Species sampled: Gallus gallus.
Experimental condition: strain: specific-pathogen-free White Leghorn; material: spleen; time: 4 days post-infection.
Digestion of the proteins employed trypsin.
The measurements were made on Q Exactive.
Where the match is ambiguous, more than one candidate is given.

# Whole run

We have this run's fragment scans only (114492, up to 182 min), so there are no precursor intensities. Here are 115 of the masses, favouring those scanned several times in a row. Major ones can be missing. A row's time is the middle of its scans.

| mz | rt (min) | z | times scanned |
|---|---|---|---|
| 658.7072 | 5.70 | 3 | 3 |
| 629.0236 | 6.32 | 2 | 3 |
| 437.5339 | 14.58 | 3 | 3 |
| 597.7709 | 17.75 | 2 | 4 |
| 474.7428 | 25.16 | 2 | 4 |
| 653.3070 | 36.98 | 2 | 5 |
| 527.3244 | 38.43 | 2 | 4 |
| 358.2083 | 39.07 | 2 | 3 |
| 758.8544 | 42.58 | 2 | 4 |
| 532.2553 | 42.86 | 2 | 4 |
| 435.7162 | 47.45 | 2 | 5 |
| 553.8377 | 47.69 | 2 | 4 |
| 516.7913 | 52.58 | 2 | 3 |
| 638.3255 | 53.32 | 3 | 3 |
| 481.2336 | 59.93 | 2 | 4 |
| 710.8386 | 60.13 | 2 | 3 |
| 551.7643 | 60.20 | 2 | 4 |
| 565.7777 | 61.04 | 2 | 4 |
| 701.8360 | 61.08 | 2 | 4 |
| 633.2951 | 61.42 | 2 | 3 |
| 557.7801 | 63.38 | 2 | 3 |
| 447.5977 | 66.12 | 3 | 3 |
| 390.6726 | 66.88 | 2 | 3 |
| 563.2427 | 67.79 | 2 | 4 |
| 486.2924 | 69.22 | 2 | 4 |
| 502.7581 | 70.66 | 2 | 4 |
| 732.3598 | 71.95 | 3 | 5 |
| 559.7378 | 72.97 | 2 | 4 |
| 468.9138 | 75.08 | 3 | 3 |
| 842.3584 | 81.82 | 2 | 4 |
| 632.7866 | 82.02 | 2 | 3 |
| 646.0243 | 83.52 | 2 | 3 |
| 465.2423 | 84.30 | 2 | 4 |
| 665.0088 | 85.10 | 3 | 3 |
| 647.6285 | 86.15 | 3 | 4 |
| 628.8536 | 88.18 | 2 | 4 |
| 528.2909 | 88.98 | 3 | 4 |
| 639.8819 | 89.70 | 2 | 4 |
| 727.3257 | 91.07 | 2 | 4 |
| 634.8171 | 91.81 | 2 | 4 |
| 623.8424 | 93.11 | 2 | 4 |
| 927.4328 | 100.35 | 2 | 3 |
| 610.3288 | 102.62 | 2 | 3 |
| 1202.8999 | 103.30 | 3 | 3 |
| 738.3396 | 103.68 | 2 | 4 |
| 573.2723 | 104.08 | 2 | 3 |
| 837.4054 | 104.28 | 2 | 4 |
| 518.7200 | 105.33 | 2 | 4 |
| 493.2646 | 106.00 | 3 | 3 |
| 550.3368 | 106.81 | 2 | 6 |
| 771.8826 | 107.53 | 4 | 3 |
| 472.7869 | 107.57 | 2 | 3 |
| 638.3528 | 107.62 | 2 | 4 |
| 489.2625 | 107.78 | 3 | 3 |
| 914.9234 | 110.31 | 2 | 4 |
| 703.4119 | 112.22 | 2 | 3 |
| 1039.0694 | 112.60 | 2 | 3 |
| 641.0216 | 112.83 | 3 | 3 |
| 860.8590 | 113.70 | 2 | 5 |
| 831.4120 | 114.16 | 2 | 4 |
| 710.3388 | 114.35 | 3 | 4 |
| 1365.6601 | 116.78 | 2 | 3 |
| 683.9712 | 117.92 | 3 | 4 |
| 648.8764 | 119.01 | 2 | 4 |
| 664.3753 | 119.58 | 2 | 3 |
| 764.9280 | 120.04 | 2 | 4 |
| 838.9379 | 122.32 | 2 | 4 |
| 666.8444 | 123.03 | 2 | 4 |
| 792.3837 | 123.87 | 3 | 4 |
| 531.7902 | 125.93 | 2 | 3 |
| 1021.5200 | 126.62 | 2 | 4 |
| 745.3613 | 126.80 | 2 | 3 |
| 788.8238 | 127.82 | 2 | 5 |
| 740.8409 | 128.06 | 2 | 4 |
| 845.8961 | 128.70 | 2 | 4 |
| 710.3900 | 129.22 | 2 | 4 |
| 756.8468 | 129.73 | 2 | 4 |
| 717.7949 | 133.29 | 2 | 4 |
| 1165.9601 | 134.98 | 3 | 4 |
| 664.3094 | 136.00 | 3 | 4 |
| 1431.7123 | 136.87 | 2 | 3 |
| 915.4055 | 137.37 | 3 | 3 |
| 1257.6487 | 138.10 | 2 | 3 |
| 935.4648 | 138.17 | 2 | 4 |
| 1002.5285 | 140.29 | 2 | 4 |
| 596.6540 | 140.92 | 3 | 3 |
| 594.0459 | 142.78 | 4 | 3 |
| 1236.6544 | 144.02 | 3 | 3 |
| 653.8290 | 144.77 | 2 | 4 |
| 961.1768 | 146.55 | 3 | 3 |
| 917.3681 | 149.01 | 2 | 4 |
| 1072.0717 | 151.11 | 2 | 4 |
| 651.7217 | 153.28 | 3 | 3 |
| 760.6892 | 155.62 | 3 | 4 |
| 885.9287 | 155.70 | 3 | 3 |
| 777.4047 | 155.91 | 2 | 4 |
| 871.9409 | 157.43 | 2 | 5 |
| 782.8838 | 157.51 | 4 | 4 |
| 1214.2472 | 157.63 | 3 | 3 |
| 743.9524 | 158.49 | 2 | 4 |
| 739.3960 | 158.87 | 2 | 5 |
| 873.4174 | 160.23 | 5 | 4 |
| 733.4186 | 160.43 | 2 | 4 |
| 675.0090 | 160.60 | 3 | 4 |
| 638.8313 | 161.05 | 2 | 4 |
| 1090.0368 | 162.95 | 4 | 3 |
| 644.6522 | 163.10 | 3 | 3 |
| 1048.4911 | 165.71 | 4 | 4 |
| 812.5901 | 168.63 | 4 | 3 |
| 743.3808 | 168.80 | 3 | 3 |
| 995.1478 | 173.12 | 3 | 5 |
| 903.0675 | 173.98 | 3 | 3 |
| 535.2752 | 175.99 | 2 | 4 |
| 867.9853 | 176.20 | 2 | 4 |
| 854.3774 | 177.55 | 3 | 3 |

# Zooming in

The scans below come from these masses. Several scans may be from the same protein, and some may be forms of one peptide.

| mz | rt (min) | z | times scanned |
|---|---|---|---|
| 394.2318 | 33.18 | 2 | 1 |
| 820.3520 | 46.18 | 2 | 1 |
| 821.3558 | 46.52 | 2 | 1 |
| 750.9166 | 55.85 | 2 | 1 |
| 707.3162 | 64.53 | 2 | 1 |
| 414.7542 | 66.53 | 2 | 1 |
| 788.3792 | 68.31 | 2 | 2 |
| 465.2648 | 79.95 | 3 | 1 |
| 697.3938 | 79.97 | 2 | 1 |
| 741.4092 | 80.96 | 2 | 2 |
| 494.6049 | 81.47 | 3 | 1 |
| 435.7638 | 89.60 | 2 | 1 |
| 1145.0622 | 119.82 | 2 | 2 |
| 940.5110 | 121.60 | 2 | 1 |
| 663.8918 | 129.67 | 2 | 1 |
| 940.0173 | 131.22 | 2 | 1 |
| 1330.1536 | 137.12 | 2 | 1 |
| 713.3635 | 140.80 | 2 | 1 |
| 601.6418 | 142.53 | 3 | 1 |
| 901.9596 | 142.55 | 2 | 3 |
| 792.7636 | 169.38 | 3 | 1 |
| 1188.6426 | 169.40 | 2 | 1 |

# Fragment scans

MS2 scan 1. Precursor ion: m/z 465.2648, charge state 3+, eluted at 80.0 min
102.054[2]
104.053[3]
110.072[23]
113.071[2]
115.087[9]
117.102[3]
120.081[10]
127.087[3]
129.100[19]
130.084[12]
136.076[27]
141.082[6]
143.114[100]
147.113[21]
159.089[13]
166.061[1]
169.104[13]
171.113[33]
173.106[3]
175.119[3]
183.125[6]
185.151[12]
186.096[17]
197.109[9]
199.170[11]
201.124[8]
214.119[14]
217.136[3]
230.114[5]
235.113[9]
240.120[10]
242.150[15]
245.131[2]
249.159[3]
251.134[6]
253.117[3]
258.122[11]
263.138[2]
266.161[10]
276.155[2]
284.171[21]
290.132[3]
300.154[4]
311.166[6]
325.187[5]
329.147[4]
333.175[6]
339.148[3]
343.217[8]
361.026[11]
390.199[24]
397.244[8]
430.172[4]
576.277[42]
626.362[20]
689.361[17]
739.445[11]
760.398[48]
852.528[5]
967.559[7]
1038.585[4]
Explained peaks:
147.11  y1 +K
284.17  y2 +H
626.36  y5 +TQI
739.45  y6 +I
852.53  y7 +L
967.56  y8 +D
1038.59  y9 +A
214.12  b2 +VN
266.16  y2-H2O
110.07  Imm-H
Best hit: VNAAADLITQIHK 99%
From: Fatty acid synthase (FASN, P12276)
Probable second peptide in the scan: GIALWGGEK [z=2] - b2 171.11, b3 242.15, y2 276.16, y3 333.18, y4 390.20, y5 576.28, y6 689.36, y7 760.40

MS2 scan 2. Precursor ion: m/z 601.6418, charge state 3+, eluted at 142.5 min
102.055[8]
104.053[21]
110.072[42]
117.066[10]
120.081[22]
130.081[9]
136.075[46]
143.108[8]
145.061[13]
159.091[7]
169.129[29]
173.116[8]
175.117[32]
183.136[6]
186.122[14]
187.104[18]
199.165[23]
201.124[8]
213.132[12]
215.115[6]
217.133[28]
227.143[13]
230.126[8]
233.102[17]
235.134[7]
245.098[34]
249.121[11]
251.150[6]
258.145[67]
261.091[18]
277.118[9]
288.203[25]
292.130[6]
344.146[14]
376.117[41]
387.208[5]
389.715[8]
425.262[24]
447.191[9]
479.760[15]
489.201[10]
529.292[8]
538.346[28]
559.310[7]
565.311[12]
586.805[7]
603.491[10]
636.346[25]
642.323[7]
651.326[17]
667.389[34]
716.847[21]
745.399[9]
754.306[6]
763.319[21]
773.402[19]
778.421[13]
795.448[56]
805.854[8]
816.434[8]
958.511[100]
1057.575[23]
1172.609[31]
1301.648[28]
Explained peaks:
175.12  y1 +R
288.20  y2 +L
425.26  y3 +H
213.13  y3++
538.35  y4 +L
667.39  y5 +E
795.45  y6 +Q
958.51  y7 +Y
479.76  y7++
1057.58  y8 +V
529.29  y8++
1172.61  y9 +D
586.81  y9++
1301.65  y10 +E
651.33  y10++
716.85  y11++ +M
145.06  b2 +SG
258.15  b3 +L
778.42  y6-NH3
389.72  y6-NH3++
642.32  y10-H2O++
117.07  a2
251.15  internal LH
261.09  internal ME
292.13  internal YQ
344.15  internal EDV
376.12  internal MED
489.20  internal LMED
102.06  Imm-E
104.05  Imm-M
110.07  Imm-H
136.08  Imm-Y
Best hit: SGLLMEDVYQELHLR 99%
From: Fatty acid synthase (FASN, P12276)

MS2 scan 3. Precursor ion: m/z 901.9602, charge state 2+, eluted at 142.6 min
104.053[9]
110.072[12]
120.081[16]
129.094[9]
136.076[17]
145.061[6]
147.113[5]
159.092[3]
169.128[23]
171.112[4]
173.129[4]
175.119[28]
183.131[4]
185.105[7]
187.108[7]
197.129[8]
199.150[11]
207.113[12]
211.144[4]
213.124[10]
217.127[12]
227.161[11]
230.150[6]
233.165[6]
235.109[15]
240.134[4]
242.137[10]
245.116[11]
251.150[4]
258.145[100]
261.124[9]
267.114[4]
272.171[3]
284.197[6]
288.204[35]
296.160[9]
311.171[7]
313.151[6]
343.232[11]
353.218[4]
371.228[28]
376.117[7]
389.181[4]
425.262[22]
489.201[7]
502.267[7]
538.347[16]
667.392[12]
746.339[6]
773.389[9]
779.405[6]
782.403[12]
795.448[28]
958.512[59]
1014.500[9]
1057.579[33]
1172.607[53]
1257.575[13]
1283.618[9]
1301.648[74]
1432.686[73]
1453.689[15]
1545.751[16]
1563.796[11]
The same neutral mass as scan 2, in a different charge state and at about the same time. Shared peaks include that scan's y3, y4, y5, y6, y7, y8, y9 and y10.
Explained peaks:
175.12  y1 +R
288.20  y2 +L
425.26  y3 +H
538.35  y4 +L
667.39  y5 +E
795.45  y6 +Q
958.51  y7 +Y
1057.58  y8 +V
1172.61  y9 +D
1301.65  y10 +E
1432.69  y11 +M
773.39  y12++ +L
145.06  b2 +SG
258.15  b3 +L
371.23  b4 +L
502.27  b5 +M
746.34  b7 +ED
240.13  b3-H2O
353.22  b4-H2O
230.15  a3
343.23  a4
171.11  internal GL
251.15  internal LH
284.20  internal GLL
376.12  internal MED
489.20  internal LMED
104.05  Imm-M
110.07  Imm-H
136.08  Imm-Y
Best hit: SGLLMEDVYQELHLR 99%
From: Fatty acid synthase (FASN, P12276)

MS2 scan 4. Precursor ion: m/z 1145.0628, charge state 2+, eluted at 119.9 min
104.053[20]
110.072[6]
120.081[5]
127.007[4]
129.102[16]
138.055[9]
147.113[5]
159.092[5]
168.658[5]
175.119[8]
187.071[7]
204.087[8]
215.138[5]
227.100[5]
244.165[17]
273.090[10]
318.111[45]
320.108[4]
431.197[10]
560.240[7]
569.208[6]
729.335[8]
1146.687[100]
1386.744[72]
Explained peaks:
147.11  y1 +K
244.17  y2 +P
1386.74  y11
187.07  b2 +DA
318.11  b3 +M
431.20  b4 +I
560.24  b5 +E
129.10  y1-H2O
104.05  Imm-M
120.08  Imm-F
159.09  Imm-W
Best hit: DAMIENQTPELFWEVNKPK 90%
From: Fatty acid synthase (FASN, P12276)

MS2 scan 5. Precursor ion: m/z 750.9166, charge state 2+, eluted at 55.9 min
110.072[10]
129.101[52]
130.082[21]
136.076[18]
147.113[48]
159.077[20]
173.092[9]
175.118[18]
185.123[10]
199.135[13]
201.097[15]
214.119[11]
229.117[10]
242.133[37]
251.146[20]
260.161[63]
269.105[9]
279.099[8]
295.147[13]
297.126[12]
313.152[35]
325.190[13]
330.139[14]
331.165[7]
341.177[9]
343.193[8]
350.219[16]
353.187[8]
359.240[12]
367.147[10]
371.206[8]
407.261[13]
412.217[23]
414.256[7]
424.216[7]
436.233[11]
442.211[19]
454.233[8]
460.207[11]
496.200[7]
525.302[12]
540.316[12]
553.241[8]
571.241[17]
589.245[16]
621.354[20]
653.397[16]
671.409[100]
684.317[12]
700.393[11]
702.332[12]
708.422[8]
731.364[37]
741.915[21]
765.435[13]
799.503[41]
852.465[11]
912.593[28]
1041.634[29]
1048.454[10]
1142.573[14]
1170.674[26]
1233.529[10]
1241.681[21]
Explained peaks:
147.11  y1 +K
671.41  y6
799.50  y7 +K
912.59  y8 +L
1041.63  y9 +E
1170.67  y10 +E
621.35  y11++ +A
700.39  y13++ +GT
159.08  b2 +TG
331.17  b4 +TA
460.21  b5 +E
589.25  b6 +E
702.33  b7 +L
1142.57  b11
653.40  y6-H2O
313.15  b4-H2O
571.24  b6-H2O
684.32  b7-H2O
741.92  precursor-H2O++
173.09  internal TA
412.22  internal PSQV
525.30  internal PSQVL
Best hit: TGTAEELKPSQVLK 99%
From: Fatty acid synthase (FASN, P12276)

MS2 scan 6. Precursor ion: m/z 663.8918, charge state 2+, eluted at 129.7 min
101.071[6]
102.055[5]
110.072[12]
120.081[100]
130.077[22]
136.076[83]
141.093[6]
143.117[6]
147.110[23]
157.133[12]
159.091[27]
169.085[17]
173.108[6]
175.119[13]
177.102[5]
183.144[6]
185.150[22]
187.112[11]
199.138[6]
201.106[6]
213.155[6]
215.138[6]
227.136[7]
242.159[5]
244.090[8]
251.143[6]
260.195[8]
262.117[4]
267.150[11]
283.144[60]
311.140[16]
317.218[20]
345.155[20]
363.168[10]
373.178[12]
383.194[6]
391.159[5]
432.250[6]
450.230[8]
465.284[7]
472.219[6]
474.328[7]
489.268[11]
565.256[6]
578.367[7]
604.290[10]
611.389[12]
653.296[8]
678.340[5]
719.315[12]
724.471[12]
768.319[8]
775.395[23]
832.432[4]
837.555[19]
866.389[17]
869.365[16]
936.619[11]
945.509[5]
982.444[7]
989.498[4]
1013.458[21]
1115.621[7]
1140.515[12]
Explained peaks:
147.11  y1 +K
260.20  y2 +L
474.33  y4 +TL
611.39  y5 +H
724.47  y6 +L
837.56  y7 +L
936.62  y8 +V
244.09  b3 +EGG
391.16  b4 +F
472.22  b5-H2O
102.06  a1
363.17  a4
262.12  internal GGF
110.07  Imm-H
120.08  Imm-F
Best hit: EGGFVLLHTLLK 99%
From: Fatty acid synthase (FASN, P12276)
Probable second peptide in the scan: AIAELGIYPAVDPLDSTSR [z=3] - y1 175.12, y4 450.23, y5 565.26, y6 678.34, y7 775.40

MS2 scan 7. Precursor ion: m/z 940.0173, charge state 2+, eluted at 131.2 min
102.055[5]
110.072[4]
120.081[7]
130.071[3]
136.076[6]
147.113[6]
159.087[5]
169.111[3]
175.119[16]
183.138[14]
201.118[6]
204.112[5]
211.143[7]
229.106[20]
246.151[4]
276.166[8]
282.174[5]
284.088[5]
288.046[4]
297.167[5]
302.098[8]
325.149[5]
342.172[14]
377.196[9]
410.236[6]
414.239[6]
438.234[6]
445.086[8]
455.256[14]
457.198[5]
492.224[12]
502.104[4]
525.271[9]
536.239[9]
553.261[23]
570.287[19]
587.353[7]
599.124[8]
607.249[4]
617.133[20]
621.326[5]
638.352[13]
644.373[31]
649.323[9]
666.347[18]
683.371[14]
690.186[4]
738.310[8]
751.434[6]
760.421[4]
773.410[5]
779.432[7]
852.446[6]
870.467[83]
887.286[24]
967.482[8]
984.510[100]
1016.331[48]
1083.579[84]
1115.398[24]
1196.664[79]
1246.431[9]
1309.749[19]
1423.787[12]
Explained peaks:
175.12  y1 +R
276.17  y2 +T
587.35  y5 +PTI
644.37  y6 +G
773.41  y7 +E
870.47  y8 +P
984.51  y9 +N
1083.58  y10 +V
1196.66  y11 +L
1309.75  y12 +L
1423.79  y13 +N
570.29  b5
683.37  b6 +L
967.48  y9-NH3
760.42  y14-H2O++
438.23  b4-H2O
553.26  b5-NH3
666.35  b6-NH3
779.43  b7-NH3
102.06  Imm-E
Best hit: LDLNNLLVNPEGPTITR 99%
From: Fatty acid synthase (FASN, P12276)

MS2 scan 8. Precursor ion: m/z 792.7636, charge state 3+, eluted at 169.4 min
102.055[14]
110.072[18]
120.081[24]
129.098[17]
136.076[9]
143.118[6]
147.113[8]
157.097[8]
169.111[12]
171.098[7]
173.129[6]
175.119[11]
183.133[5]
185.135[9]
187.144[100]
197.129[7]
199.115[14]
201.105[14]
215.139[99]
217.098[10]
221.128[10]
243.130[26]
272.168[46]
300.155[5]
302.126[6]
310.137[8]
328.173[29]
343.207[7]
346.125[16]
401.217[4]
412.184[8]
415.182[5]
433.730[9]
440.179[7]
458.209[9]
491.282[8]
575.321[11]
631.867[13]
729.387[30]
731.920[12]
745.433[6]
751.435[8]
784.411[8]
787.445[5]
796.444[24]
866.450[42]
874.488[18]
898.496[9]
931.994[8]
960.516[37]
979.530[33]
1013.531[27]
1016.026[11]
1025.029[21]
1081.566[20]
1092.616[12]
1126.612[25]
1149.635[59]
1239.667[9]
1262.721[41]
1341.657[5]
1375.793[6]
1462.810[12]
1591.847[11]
Explained peaks:
175.12  y1 +R
272.17  y2 +P
401.22  y3 +E
729.39  y7
866.45  y8 +H
433.73  y8++
979.53  y9 +I
1092.62  y10 +I
1149.64  y11 +G
575.32  y11++
1262.72  y12 +I
631.87  y12++
1375.79  y13 +I
1462.81  y14 +S
731.92  y14++
796.44  y15++ +E
874.49  y17++ +GV
931.99  y18++ +D
960.52  y19++ +G
1025.03  y20++ +E
1081.57  y21++ +L
215.14  b2 +TL
328.17  y6-NH3++
787.45  y15-H2O++
1016.03  y20-H2O++
197.13  b2-H2O
187.14  a2
157.10  internal GV
300.16  internal LEG
415.18  internal LEGD
102.06  Imm-E
110.07  Imm-H
Best hit: TLLEGDGVESIIGIIHGSLAEPR 99%
From: Fatty acid synthase (FASN, P12276)
Probable second peptide in the scan: ESEIIDFFLGSSLK [z=2] - y1 147.11, b3 346.13, y5 491.28, y7 751.44, y8 898.50, y9 1013.53, y10 1126.61

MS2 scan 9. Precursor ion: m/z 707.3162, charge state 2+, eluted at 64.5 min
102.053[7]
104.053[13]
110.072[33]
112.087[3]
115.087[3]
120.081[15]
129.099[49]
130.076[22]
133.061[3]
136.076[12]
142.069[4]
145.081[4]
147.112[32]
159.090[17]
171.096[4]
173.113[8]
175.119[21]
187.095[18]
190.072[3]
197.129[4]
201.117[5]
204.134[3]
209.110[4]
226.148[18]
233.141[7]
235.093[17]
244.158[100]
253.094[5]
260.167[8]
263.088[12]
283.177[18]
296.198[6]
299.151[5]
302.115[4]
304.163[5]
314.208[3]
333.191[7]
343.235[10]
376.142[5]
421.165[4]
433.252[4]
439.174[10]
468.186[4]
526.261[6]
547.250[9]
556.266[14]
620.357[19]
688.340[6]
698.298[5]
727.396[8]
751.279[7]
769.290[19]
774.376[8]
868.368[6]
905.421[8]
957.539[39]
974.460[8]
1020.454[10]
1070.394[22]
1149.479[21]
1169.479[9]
Explained peaks:
147.11  y1 +K
343.24  y3 +VP
974.46  y8
556.27  y9++ +H
302.12  b2 +WD
439.17  b3 +H
769.29  b6 +SQD
1070.39  b8 +WD
1169.48  b9 +V
547.25  y9-H2O++
421.17  b3-H2O
751.28  b6-H2O
376.14  b6-H2O++
698.30  precursor-NH3++
468.19  internal DHSQ
110.07  Imm-H
159.09  Imm-W
Best hit: WDHSQDWDVPK selected as M+1 99%
From: Fatty acid synthase (FASN, P12276)

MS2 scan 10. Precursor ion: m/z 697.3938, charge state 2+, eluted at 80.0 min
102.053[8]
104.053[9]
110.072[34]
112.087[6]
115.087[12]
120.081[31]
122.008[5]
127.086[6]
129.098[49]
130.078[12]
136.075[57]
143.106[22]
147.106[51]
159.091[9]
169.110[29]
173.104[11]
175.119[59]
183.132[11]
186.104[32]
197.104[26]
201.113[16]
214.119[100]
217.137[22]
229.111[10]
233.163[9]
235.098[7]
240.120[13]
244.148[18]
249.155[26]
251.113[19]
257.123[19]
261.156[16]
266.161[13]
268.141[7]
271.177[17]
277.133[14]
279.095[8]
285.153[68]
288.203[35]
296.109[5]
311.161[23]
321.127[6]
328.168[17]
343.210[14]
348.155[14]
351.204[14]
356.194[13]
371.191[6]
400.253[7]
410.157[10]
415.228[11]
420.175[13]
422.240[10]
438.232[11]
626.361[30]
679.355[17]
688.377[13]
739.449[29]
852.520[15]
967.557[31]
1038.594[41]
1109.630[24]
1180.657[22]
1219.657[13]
The same neutral mass as scan 1, at another charge and at about the same time. The peaks in common include that scan's b2, y5, y6, y7, y8 and y9.
Explained peaks:
626.36  y5
739.45  y6 +I
852.52  y7 +L
967.56  y8 +D
1038.59  y9 +A
1109.63  y10 +A
1180.66  y11 +A
214.12  b2 +VN
285.15  b3 +A
356.19  b4 +A
266.16  y2-H2O
688.38  precursor-H2O++
257.12  internal NAA
371.19  internal AADL
110.07  Imm-H
Best hit: VNAAADLITQIHK 99%
From: Fatty acid synthase (FASN, P12276)

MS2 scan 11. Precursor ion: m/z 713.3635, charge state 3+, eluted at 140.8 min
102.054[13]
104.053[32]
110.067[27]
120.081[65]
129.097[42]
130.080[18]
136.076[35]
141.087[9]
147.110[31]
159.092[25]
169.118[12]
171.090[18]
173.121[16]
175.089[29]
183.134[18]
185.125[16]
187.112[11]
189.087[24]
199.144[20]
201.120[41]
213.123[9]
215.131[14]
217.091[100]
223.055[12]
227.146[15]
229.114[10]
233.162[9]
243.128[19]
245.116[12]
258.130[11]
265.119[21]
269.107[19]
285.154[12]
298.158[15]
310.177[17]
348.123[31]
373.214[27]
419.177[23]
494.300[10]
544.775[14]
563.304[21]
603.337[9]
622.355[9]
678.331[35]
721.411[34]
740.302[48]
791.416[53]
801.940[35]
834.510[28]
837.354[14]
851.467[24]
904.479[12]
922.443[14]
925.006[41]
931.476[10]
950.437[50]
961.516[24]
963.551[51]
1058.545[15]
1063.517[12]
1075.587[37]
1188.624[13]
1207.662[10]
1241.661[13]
Explained peaks:
147.11  y1 +K
563.30  y5
678.33  y6 +D
791.42  y7 +L
961.52  y9 +GL
1188.62  y11 +LN
269.11  b2 +MH
740.30  b6
837.35  b7 +P
419.18  b7++
950.44  b8 +L
1063.52  b9 +L
1058.55  y10-NH3
922.44  a8
285.15  internal LNG
102.05  Imm-E
104.05  Imm-M
Best hit: MHLQDDPLLNGLLDSSELK 99%
From: Fatty acid synthase (FASN, P12276)

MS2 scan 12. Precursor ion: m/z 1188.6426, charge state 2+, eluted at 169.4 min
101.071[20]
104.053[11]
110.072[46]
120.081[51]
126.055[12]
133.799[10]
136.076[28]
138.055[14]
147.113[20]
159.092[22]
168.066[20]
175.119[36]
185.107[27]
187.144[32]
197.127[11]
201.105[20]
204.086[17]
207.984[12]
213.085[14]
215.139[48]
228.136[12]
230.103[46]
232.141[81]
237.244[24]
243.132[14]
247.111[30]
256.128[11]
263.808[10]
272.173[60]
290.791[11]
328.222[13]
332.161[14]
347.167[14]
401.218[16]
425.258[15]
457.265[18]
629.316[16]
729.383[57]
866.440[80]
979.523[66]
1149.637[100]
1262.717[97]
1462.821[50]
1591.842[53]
Same neutral mass as scan 8, in a different charge state and at about the same time. Shared peaks include scan 8's y2, y3, y7, y8, y9, y11, y12 and y14.
Explained peaks:
175.12  y1 +R
272.17  y2 +P
401.22  y3 +E
729.38  y7
866.44  y8 +H
979.52  y9 +I
1149.64  y11 +GI
1262.72  y12 +I
1462.82  y14 +SI
215.14  b2 +TL
328.22  b3 +L
457.27  b4 +E
629.32  b6 +GD
197.13  b2-H2O
187.14  a2
243.13  internal LE
110.07  Imm-H
Best hit: TLLEGDGVESIIGIIHGSLAEPR 99%
From: Fatty acid synthase (FASN, P12276)

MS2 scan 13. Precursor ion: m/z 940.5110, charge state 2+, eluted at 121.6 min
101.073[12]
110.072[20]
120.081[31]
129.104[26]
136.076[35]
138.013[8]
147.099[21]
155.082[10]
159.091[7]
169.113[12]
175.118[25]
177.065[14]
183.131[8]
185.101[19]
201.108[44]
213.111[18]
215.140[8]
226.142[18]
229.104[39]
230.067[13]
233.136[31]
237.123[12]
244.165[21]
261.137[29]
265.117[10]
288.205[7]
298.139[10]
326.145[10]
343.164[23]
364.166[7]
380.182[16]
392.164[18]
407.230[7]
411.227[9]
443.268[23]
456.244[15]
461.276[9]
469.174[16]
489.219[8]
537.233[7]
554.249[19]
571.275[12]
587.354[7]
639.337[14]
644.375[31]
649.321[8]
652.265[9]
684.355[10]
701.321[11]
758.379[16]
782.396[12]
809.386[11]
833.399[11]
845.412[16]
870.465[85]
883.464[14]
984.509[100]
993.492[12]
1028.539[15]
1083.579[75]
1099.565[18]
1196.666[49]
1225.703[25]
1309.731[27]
Against scan 7, this peptide measures about 0.99 Da heavier. The peaks in common include that scan's y1, y5, y6, y8, y9, y10, y11 and y12. Shifted by that mass: that scan's b5 to 571.28, b6 to 684.36.
Explained peaks:
175.12  y1 +R
587.35  y5
644.38  y6 +G
870.47  y8 +PE
984.51  y9 +N
1083.58  y10 +V
1196.67  y11 +L
1309.73  y12 +L
456.24  b4
571.28  b5 +N[Deamidated]
684.36  b6 +L
554.25  b5-NH3
Best hit: LDLNN[Deamidated]LLVNPEGPTITR 80%; alternatively LDLN[Deamidated]NLLVNPEGPTITR 10%
From: Fatty acid synthase (FASN, P12276)

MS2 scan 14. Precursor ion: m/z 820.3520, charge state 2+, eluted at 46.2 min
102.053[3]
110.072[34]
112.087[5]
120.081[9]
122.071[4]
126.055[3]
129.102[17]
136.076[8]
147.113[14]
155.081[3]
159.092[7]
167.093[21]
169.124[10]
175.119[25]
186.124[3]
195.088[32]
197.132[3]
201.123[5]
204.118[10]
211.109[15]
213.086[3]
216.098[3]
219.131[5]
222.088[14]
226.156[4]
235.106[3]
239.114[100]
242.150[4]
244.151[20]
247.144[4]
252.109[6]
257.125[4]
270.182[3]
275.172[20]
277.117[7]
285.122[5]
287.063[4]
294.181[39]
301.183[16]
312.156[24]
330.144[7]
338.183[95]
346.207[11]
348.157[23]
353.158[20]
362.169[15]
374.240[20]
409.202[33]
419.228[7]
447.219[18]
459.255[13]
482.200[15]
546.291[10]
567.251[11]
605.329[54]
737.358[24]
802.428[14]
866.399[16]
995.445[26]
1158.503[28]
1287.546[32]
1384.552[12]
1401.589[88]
Explained peaks:
175.12  y1 +R
338.18  y2 +Y
567.25  y5 +GGD
737.36  y7 +GL
866.40  y8 +E
995.45  y9 +E
1158.50  y10 +Y
1287.55  y11 +E
1401.59  y12 +N
239.11  b2 +TH
353.16  b3 +N
482.20  b4 +E
1384.55  y12-NH3
252.11  internal HN
110.07  Imm-H
112.09  Imm-R-NH3
136.08  Imm-Y
Best hit: THNEYEEGLGGDYR 99%
From: Fatty acid synthase (FASN, P12276)

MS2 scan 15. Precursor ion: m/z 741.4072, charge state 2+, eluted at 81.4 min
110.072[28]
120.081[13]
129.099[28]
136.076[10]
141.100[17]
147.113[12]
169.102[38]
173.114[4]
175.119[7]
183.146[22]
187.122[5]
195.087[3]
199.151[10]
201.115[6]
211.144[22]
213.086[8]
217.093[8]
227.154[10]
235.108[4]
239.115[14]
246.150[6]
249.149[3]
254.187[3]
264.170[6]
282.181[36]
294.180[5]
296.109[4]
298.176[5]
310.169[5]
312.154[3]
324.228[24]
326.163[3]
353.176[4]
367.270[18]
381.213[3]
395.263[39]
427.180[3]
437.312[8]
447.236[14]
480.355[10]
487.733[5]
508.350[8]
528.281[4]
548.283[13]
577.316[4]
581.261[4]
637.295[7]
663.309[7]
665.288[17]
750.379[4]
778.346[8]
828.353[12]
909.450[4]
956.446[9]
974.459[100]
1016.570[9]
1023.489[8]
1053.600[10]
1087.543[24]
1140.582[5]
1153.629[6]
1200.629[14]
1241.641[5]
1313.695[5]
Explained peaks:
147.11  y1 +K
447.24  y3 +HY
548.28  y4 +T
663.31  y5 +D
974.46  y8 +PVD
487.73  y8++
1087.54  y9 +L
1200.63  y10 +L
282.18  b3 +API
395.26  b4 +L
508.35  b5 +L
956.45  y8-H2O
264.17  b3-H2O
141.10  a2
254.19  a3
367.27  a4
480.36  a5
211.14  internal PI
239.12  internal TH
312.15  internal PVD
324.23  internal PIL
427.18  internal PVDD
437.31  internal PILL
665.29  internal PVDDTH
110.07  Imm-H
136.08  Imm-Y
Best hit: APILLPVDDTHYK 99%
From: Fatty acid synthase (FASN, P12276)

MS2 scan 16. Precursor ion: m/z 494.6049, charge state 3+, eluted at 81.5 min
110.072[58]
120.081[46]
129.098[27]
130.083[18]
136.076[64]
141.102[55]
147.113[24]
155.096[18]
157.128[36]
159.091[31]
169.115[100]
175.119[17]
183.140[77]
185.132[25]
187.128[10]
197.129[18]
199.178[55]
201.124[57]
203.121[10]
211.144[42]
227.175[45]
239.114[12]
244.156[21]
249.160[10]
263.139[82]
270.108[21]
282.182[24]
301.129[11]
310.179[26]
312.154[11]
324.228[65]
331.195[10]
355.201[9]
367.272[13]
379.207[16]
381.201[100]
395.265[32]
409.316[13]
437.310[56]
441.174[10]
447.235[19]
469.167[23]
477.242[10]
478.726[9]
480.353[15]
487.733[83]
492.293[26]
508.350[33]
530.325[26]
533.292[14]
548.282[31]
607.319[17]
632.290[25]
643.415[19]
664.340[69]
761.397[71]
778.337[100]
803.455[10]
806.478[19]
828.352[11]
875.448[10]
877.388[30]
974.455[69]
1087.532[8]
Same neutral mass as scan 15, at another charge and at about the same time. Recurring here: scan 15's b4, b5, y1, y3, y4, y8, y8++ and y9.
Explained peaks:
147.11  y1 +K
310.18  y2 +Y
447.24  y3 +H
548.28  y4 +T
778.34  y6 +DD
974.46  y8 +PV
487.73  y8++
1087.53  y9 +L
282.18  b3 +API
395.27  b4 +L
508.35  b5 +L
478.73  y8-H2O++
141.10  a2
367.27  a4
480.35  a5
312.15  internal PVD
324.23  internal PIL
437.31  internal PILL
469.17  internal DDTH
110.07  Imm-H
136.08  Imm-Y
Best hit: APILLPVDDTHYK 99%
From: Fatty acid synthase (FASN, P12276)

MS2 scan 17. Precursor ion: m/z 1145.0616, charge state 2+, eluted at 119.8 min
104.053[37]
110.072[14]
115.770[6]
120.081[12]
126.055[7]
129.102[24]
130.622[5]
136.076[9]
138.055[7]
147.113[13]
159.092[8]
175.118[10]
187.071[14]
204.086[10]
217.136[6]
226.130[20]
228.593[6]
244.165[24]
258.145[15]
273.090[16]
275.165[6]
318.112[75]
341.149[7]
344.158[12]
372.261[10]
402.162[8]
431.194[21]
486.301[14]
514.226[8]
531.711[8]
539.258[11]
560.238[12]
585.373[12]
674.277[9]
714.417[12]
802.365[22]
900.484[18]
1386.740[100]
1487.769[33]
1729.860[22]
The same precursor as scan 4 and at about the same time. Shared peaks include that scan's b2, b3, b4, b5, y1, y2 and y11.
Explained peaks:
147.11  y1 +K
244.17  y2 +P
372.26  y3 +K
486.30  y4 +N
585.37  y5 +V
714.42  y6 +E
900.48  y7 +W
1386.74  y11
1487.77  y12 +T
1729.86  y14 +NQ
187.07  b2 +DA
318.11  b3 +M
431.19  b4 +I
560.24  b5 +E
674.28  b6 +N
129.10  y1-H2O
344.16  internal NQT
104.05  Imm-M
120.08  Imm-F
159.09  Imm-W
Best hit: DAMIENQTPELFWEVNKPK 99%
From: Fatty acid synthase (FASN, P12276)

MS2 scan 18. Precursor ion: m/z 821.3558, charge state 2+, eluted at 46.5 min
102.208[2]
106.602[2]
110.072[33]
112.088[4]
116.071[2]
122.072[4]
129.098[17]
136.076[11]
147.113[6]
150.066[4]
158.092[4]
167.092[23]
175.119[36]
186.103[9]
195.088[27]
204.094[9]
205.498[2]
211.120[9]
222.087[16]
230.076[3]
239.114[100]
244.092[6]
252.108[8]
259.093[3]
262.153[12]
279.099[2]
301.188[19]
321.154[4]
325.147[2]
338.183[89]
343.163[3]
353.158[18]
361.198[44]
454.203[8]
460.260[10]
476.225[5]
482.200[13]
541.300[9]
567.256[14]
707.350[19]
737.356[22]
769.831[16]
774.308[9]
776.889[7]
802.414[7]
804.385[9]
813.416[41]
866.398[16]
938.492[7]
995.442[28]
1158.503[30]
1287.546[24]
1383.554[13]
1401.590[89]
Explained peaks:
175.12  y1 +R
338.18  y2 +Y
567.26  y5 +GGD
737.36  y7 +GL
866.40  y8 +E
995.44  y9 +E
1158.50  y10 +Y
1287.55  y11 +E
1401.59  y12 +N
769.83  y13++ +H
239.11  b2 +TH
353.16  b3 +N
482.20  b4 +E
774.31  b6 +YE
158.09  y1-NH3
321.15  y2-NH3
211.12  a2
454.20  a4
230.08  internal GGD
244.09  internal NE
252.11  internal HN
259.09  internal EE
279.10  internal DY
343.16  internal LGGD
110.07  Imm-H
112.09  Imm-R-NH3
136.08  Imm-Y
Best hit: THNEYEEGLGGDYR selected as M+2 99%
From: Fatty acid synthase (FASN, P12276)

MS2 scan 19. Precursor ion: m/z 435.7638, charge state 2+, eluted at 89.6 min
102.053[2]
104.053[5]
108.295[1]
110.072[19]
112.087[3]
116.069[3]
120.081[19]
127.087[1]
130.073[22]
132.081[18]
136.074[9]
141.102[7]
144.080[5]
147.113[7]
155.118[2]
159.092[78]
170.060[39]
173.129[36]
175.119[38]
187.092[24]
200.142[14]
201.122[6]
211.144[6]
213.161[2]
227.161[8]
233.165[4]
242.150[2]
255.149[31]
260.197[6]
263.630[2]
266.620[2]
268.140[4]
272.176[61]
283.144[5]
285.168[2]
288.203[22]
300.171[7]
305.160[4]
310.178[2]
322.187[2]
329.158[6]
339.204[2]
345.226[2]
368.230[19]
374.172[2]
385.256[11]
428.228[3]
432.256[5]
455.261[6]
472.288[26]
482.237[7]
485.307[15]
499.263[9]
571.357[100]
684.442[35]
Explained peaks:
175.12  y1 +R
288.20  y2 +L
385.26  y3 +P
472.29  y4 +S
571.36  y5 +V
684.44  y6 +I
300.17  b2 +WI
368.23  y3-NH3
455.26  y4-NH3
272.18  a2
211.14  internal PL
213.16  internal IV
112.09  Imm-R-NH3
159.09  Imm-W
Best hit: WIVSPLR 99%
From: Fatty acid synthase (FASN, P12276)

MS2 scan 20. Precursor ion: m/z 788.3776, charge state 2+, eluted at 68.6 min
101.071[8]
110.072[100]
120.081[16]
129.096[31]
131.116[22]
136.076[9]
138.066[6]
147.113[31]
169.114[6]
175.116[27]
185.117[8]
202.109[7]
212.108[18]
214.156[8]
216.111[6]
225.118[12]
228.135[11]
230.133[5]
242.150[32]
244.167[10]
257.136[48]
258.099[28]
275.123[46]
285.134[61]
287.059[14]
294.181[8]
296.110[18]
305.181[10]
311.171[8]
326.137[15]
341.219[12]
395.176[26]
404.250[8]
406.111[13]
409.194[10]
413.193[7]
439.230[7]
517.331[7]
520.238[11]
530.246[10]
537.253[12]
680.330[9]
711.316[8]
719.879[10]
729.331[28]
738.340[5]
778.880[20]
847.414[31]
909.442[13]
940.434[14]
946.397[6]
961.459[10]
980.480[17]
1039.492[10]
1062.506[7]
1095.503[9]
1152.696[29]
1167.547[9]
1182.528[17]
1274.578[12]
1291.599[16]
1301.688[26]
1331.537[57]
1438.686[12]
Explained peaks:
147.11  y1 +K
296.11  y2 +C[Methylthio]
409.19  y3 +L
537.25  y4 +Q
847.41  y7 +PNV
961.46  y8 +N
1062.51  y9 +T
1438.69  y12 +FQT
285.13  b2 +HF
413.19  b3 +Q
729.33  b6 +TTN
940.43  b8 +PN
1039.49  b9 +V
1167.55  b10 +Q
1274.58  y11-NH3
711.32  b6-H2O
214.16  internal QL-CO
228.14  internal VQ
242.15  internal QL
311.17  internal PNV
341.22  internal VQL
439.23  internal PNVQ
101.07  Imm-Q
110.07  Imm-H
120.08  Imm-F
Best hit: HFQTTNPNVQLC[Methylthio]K 99%
From: Fatty acid synthase (FASN, P12276)

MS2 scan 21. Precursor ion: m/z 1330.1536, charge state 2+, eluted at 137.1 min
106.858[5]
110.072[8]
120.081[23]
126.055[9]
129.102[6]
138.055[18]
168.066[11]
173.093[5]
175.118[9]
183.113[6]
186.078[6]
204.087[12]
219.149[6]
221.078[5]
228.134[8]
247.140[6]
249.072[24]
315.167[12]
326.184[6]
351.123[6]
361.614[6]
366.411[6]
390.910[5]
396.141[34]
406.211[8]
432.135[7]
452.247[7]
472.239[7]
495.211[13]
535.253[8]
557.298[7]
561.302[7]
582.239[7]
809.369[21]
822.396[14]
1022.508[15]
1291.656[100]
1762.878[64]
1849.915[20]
Explained peaks:
406.21  y3 +MQK
535.25  y4 +E
822.40  y7 +SSL
1022.51  y9 +SL
1291.66  y12 +PAT
1762.88  y17
1849.92  y18 +S
249.07  b2 +C[Methylthio]V
396.14  b3 +F
495.21  b4 +V
582.24  b5 +S
809.37  b7 +NL
129.10  y1-H2O
221.08  a2
173.09  internal AT
228.13  internal NL
315.17  internal SNL
472.24  internal PSSTV
120.08  Imm-F
Best hit: C[Methylthio]VFVSNLSPSSTVPATSLSSLEMQK selected as M+1 90%
From: Fatty acid synthase (FASN, P12276)

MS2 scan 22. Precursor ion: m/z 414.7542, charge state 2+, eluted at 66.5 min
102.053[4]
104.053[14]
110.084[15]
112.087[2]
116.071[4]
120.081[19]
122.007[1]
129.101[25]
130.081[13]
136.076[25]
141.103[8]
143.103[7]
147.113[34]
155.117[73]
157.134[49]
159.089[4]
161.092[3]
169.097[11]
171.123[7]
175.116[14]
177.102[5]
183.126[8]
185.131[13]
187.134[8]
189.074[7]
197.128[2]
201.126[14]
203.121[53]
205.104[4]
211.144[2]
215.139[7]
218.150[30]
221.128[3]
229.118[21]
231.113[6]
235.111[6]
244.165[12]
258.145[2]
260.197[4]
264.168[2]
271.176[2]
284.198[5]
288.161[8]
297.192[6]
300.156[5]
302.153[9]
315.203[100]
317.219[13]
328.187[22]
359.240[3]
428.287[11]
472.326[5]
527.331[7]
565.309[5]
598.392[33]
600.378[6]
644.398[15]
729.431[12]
Explained peaks:
147.11  y1 +K
218.15  y2 +A
315.20  y3 +P
428.29  y4 +L
598.39  y6 +GL
729.43  y7 +M
129.10  y1-H2O
201.13  y2-NH3
297.19  y3-H2O
203.12  a2
284.20  internal GLL
302.15  internal MGL
104.05  Imm-M
Best hit: VMGLLPAK 99%
From: Fatty acid synthase (FASN, P12276)

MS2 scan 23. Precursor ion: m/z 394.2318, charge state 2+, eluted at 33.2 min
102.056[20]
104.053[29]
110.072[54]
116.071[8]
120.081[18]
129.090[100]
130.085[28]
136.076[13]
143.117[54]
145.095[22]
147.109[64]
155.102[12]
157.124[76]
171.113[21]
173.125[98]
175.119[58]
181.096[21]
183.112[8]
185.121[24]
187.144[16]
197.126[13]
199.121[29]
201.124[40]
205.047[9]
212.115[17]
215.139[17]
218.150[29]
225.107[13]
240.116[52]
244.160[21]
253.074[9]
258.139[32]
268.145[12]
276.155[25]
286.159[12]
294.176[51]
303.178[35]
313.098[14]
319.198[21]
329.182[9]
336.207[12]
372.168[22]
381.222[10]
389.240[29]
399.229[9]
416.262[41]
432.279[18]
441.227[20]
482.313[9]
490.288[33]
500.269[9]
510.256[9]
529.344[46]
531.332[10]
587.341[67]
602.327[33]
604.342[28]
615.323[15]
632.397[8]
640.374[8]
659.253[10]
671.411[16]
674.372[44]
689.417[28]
Explained peaks:
276.16  y2 +EK
389.24  y3 +L
490.29  y4 +T
587.34  y5 +P
294.18  y5++
674.37  y6 +S
201.12  b2 +IS
399.23  b4 +PT
130.09  y1-NH3
183.11  b2-H2O
102.06  Imm-E
Best hit: ISPTLEK 80%; alternatively none of these 20%
From: Fatty acid synthase (FASN, P12276) (or a close relative), if the peptide is right

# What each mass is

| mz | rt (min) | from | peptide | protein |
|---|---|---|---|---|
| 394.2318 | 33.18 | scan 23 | ISPTLEK (uncertain) | FASN (or a close relative), if the peptide is right |
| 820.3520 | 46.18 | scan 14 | THNEYEEGLGGDYR | FASN |
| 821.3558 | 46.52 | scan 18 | THNEYEEGLGGDYR selected as M+2 | FASN |
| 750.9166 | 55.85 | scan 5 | TGTAEELKPSQVLK | FASN |
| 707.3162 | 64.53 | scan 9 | WDHSQDWDVPK selected as M+1 | FASN |
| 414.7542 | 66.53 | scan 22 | VMGLLPAK | FASN |
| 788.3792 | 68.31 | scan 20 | HFQTTNPNVQLC[Methylthio]K | FASN |
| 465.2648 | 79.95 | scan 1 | VNAAADLITQIHK | FASN |
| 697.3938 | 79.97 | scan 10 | VNAAADLITQIHK | FASN |
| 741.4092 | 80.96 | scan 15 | APILLPVDDTHYK | FASN |
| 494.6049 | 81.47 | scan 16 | APILLPVDDTHYK | FASN |
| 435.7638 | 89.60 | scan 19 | WIVSPLR | FASN |
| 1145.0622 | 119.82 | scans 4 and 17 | DAMIENQTPELFWEVNKPK | FASN |
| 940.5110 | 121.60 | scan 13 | LDLNN[Deamidated]LLVNPEGPTITR (uncertain) | FASN |
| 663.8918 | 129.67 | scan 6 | EGGFVLLHTLLK | FASN |
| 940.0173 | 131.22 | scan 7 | LDLNNLLVNPEGPTITR | FASN |
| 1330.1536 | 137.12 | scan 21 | C[Methylthio]VFVSNLSPSSTVPATSLSSLEMQK selected as M+1 | FASN |
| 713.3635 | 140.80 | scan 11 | MHLQDDPLLNGLLDSSELK | FASN |
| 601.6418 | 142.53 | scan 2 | SGLLMEDVYQELHLR | FASN |
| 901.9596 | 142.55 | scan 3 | SGLLMEDVYQELHLR | FASN |
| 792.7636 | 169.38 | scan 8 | TLLEGDGVESIIGIIHGSLAEPR | FASN |
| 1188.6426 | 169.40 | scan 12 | TLLEGDGVESIIGIIHGSLAEPR | FASN |

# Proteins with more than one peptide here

- Scans 1, 2, 3, 4, 5, 6, 7, 8, 9, 10, 11, 12, 13, 14, 15, 16, 17, 18, 19, 20, 21 and 22: 15 peptides of Fatty acid synthase (FASN, P12276). These scans cover residues 835-845, 986-1000, 1212-1230, 1343-1354, 1416-1428, 1475-1499, 1550-1569, 1617-1624, 1980-1998, 2196-2209, 2218-2234, 2398-2410, 2451-2464 and 2484-2506 of its 2512 residues. Scan 23 may belong here too.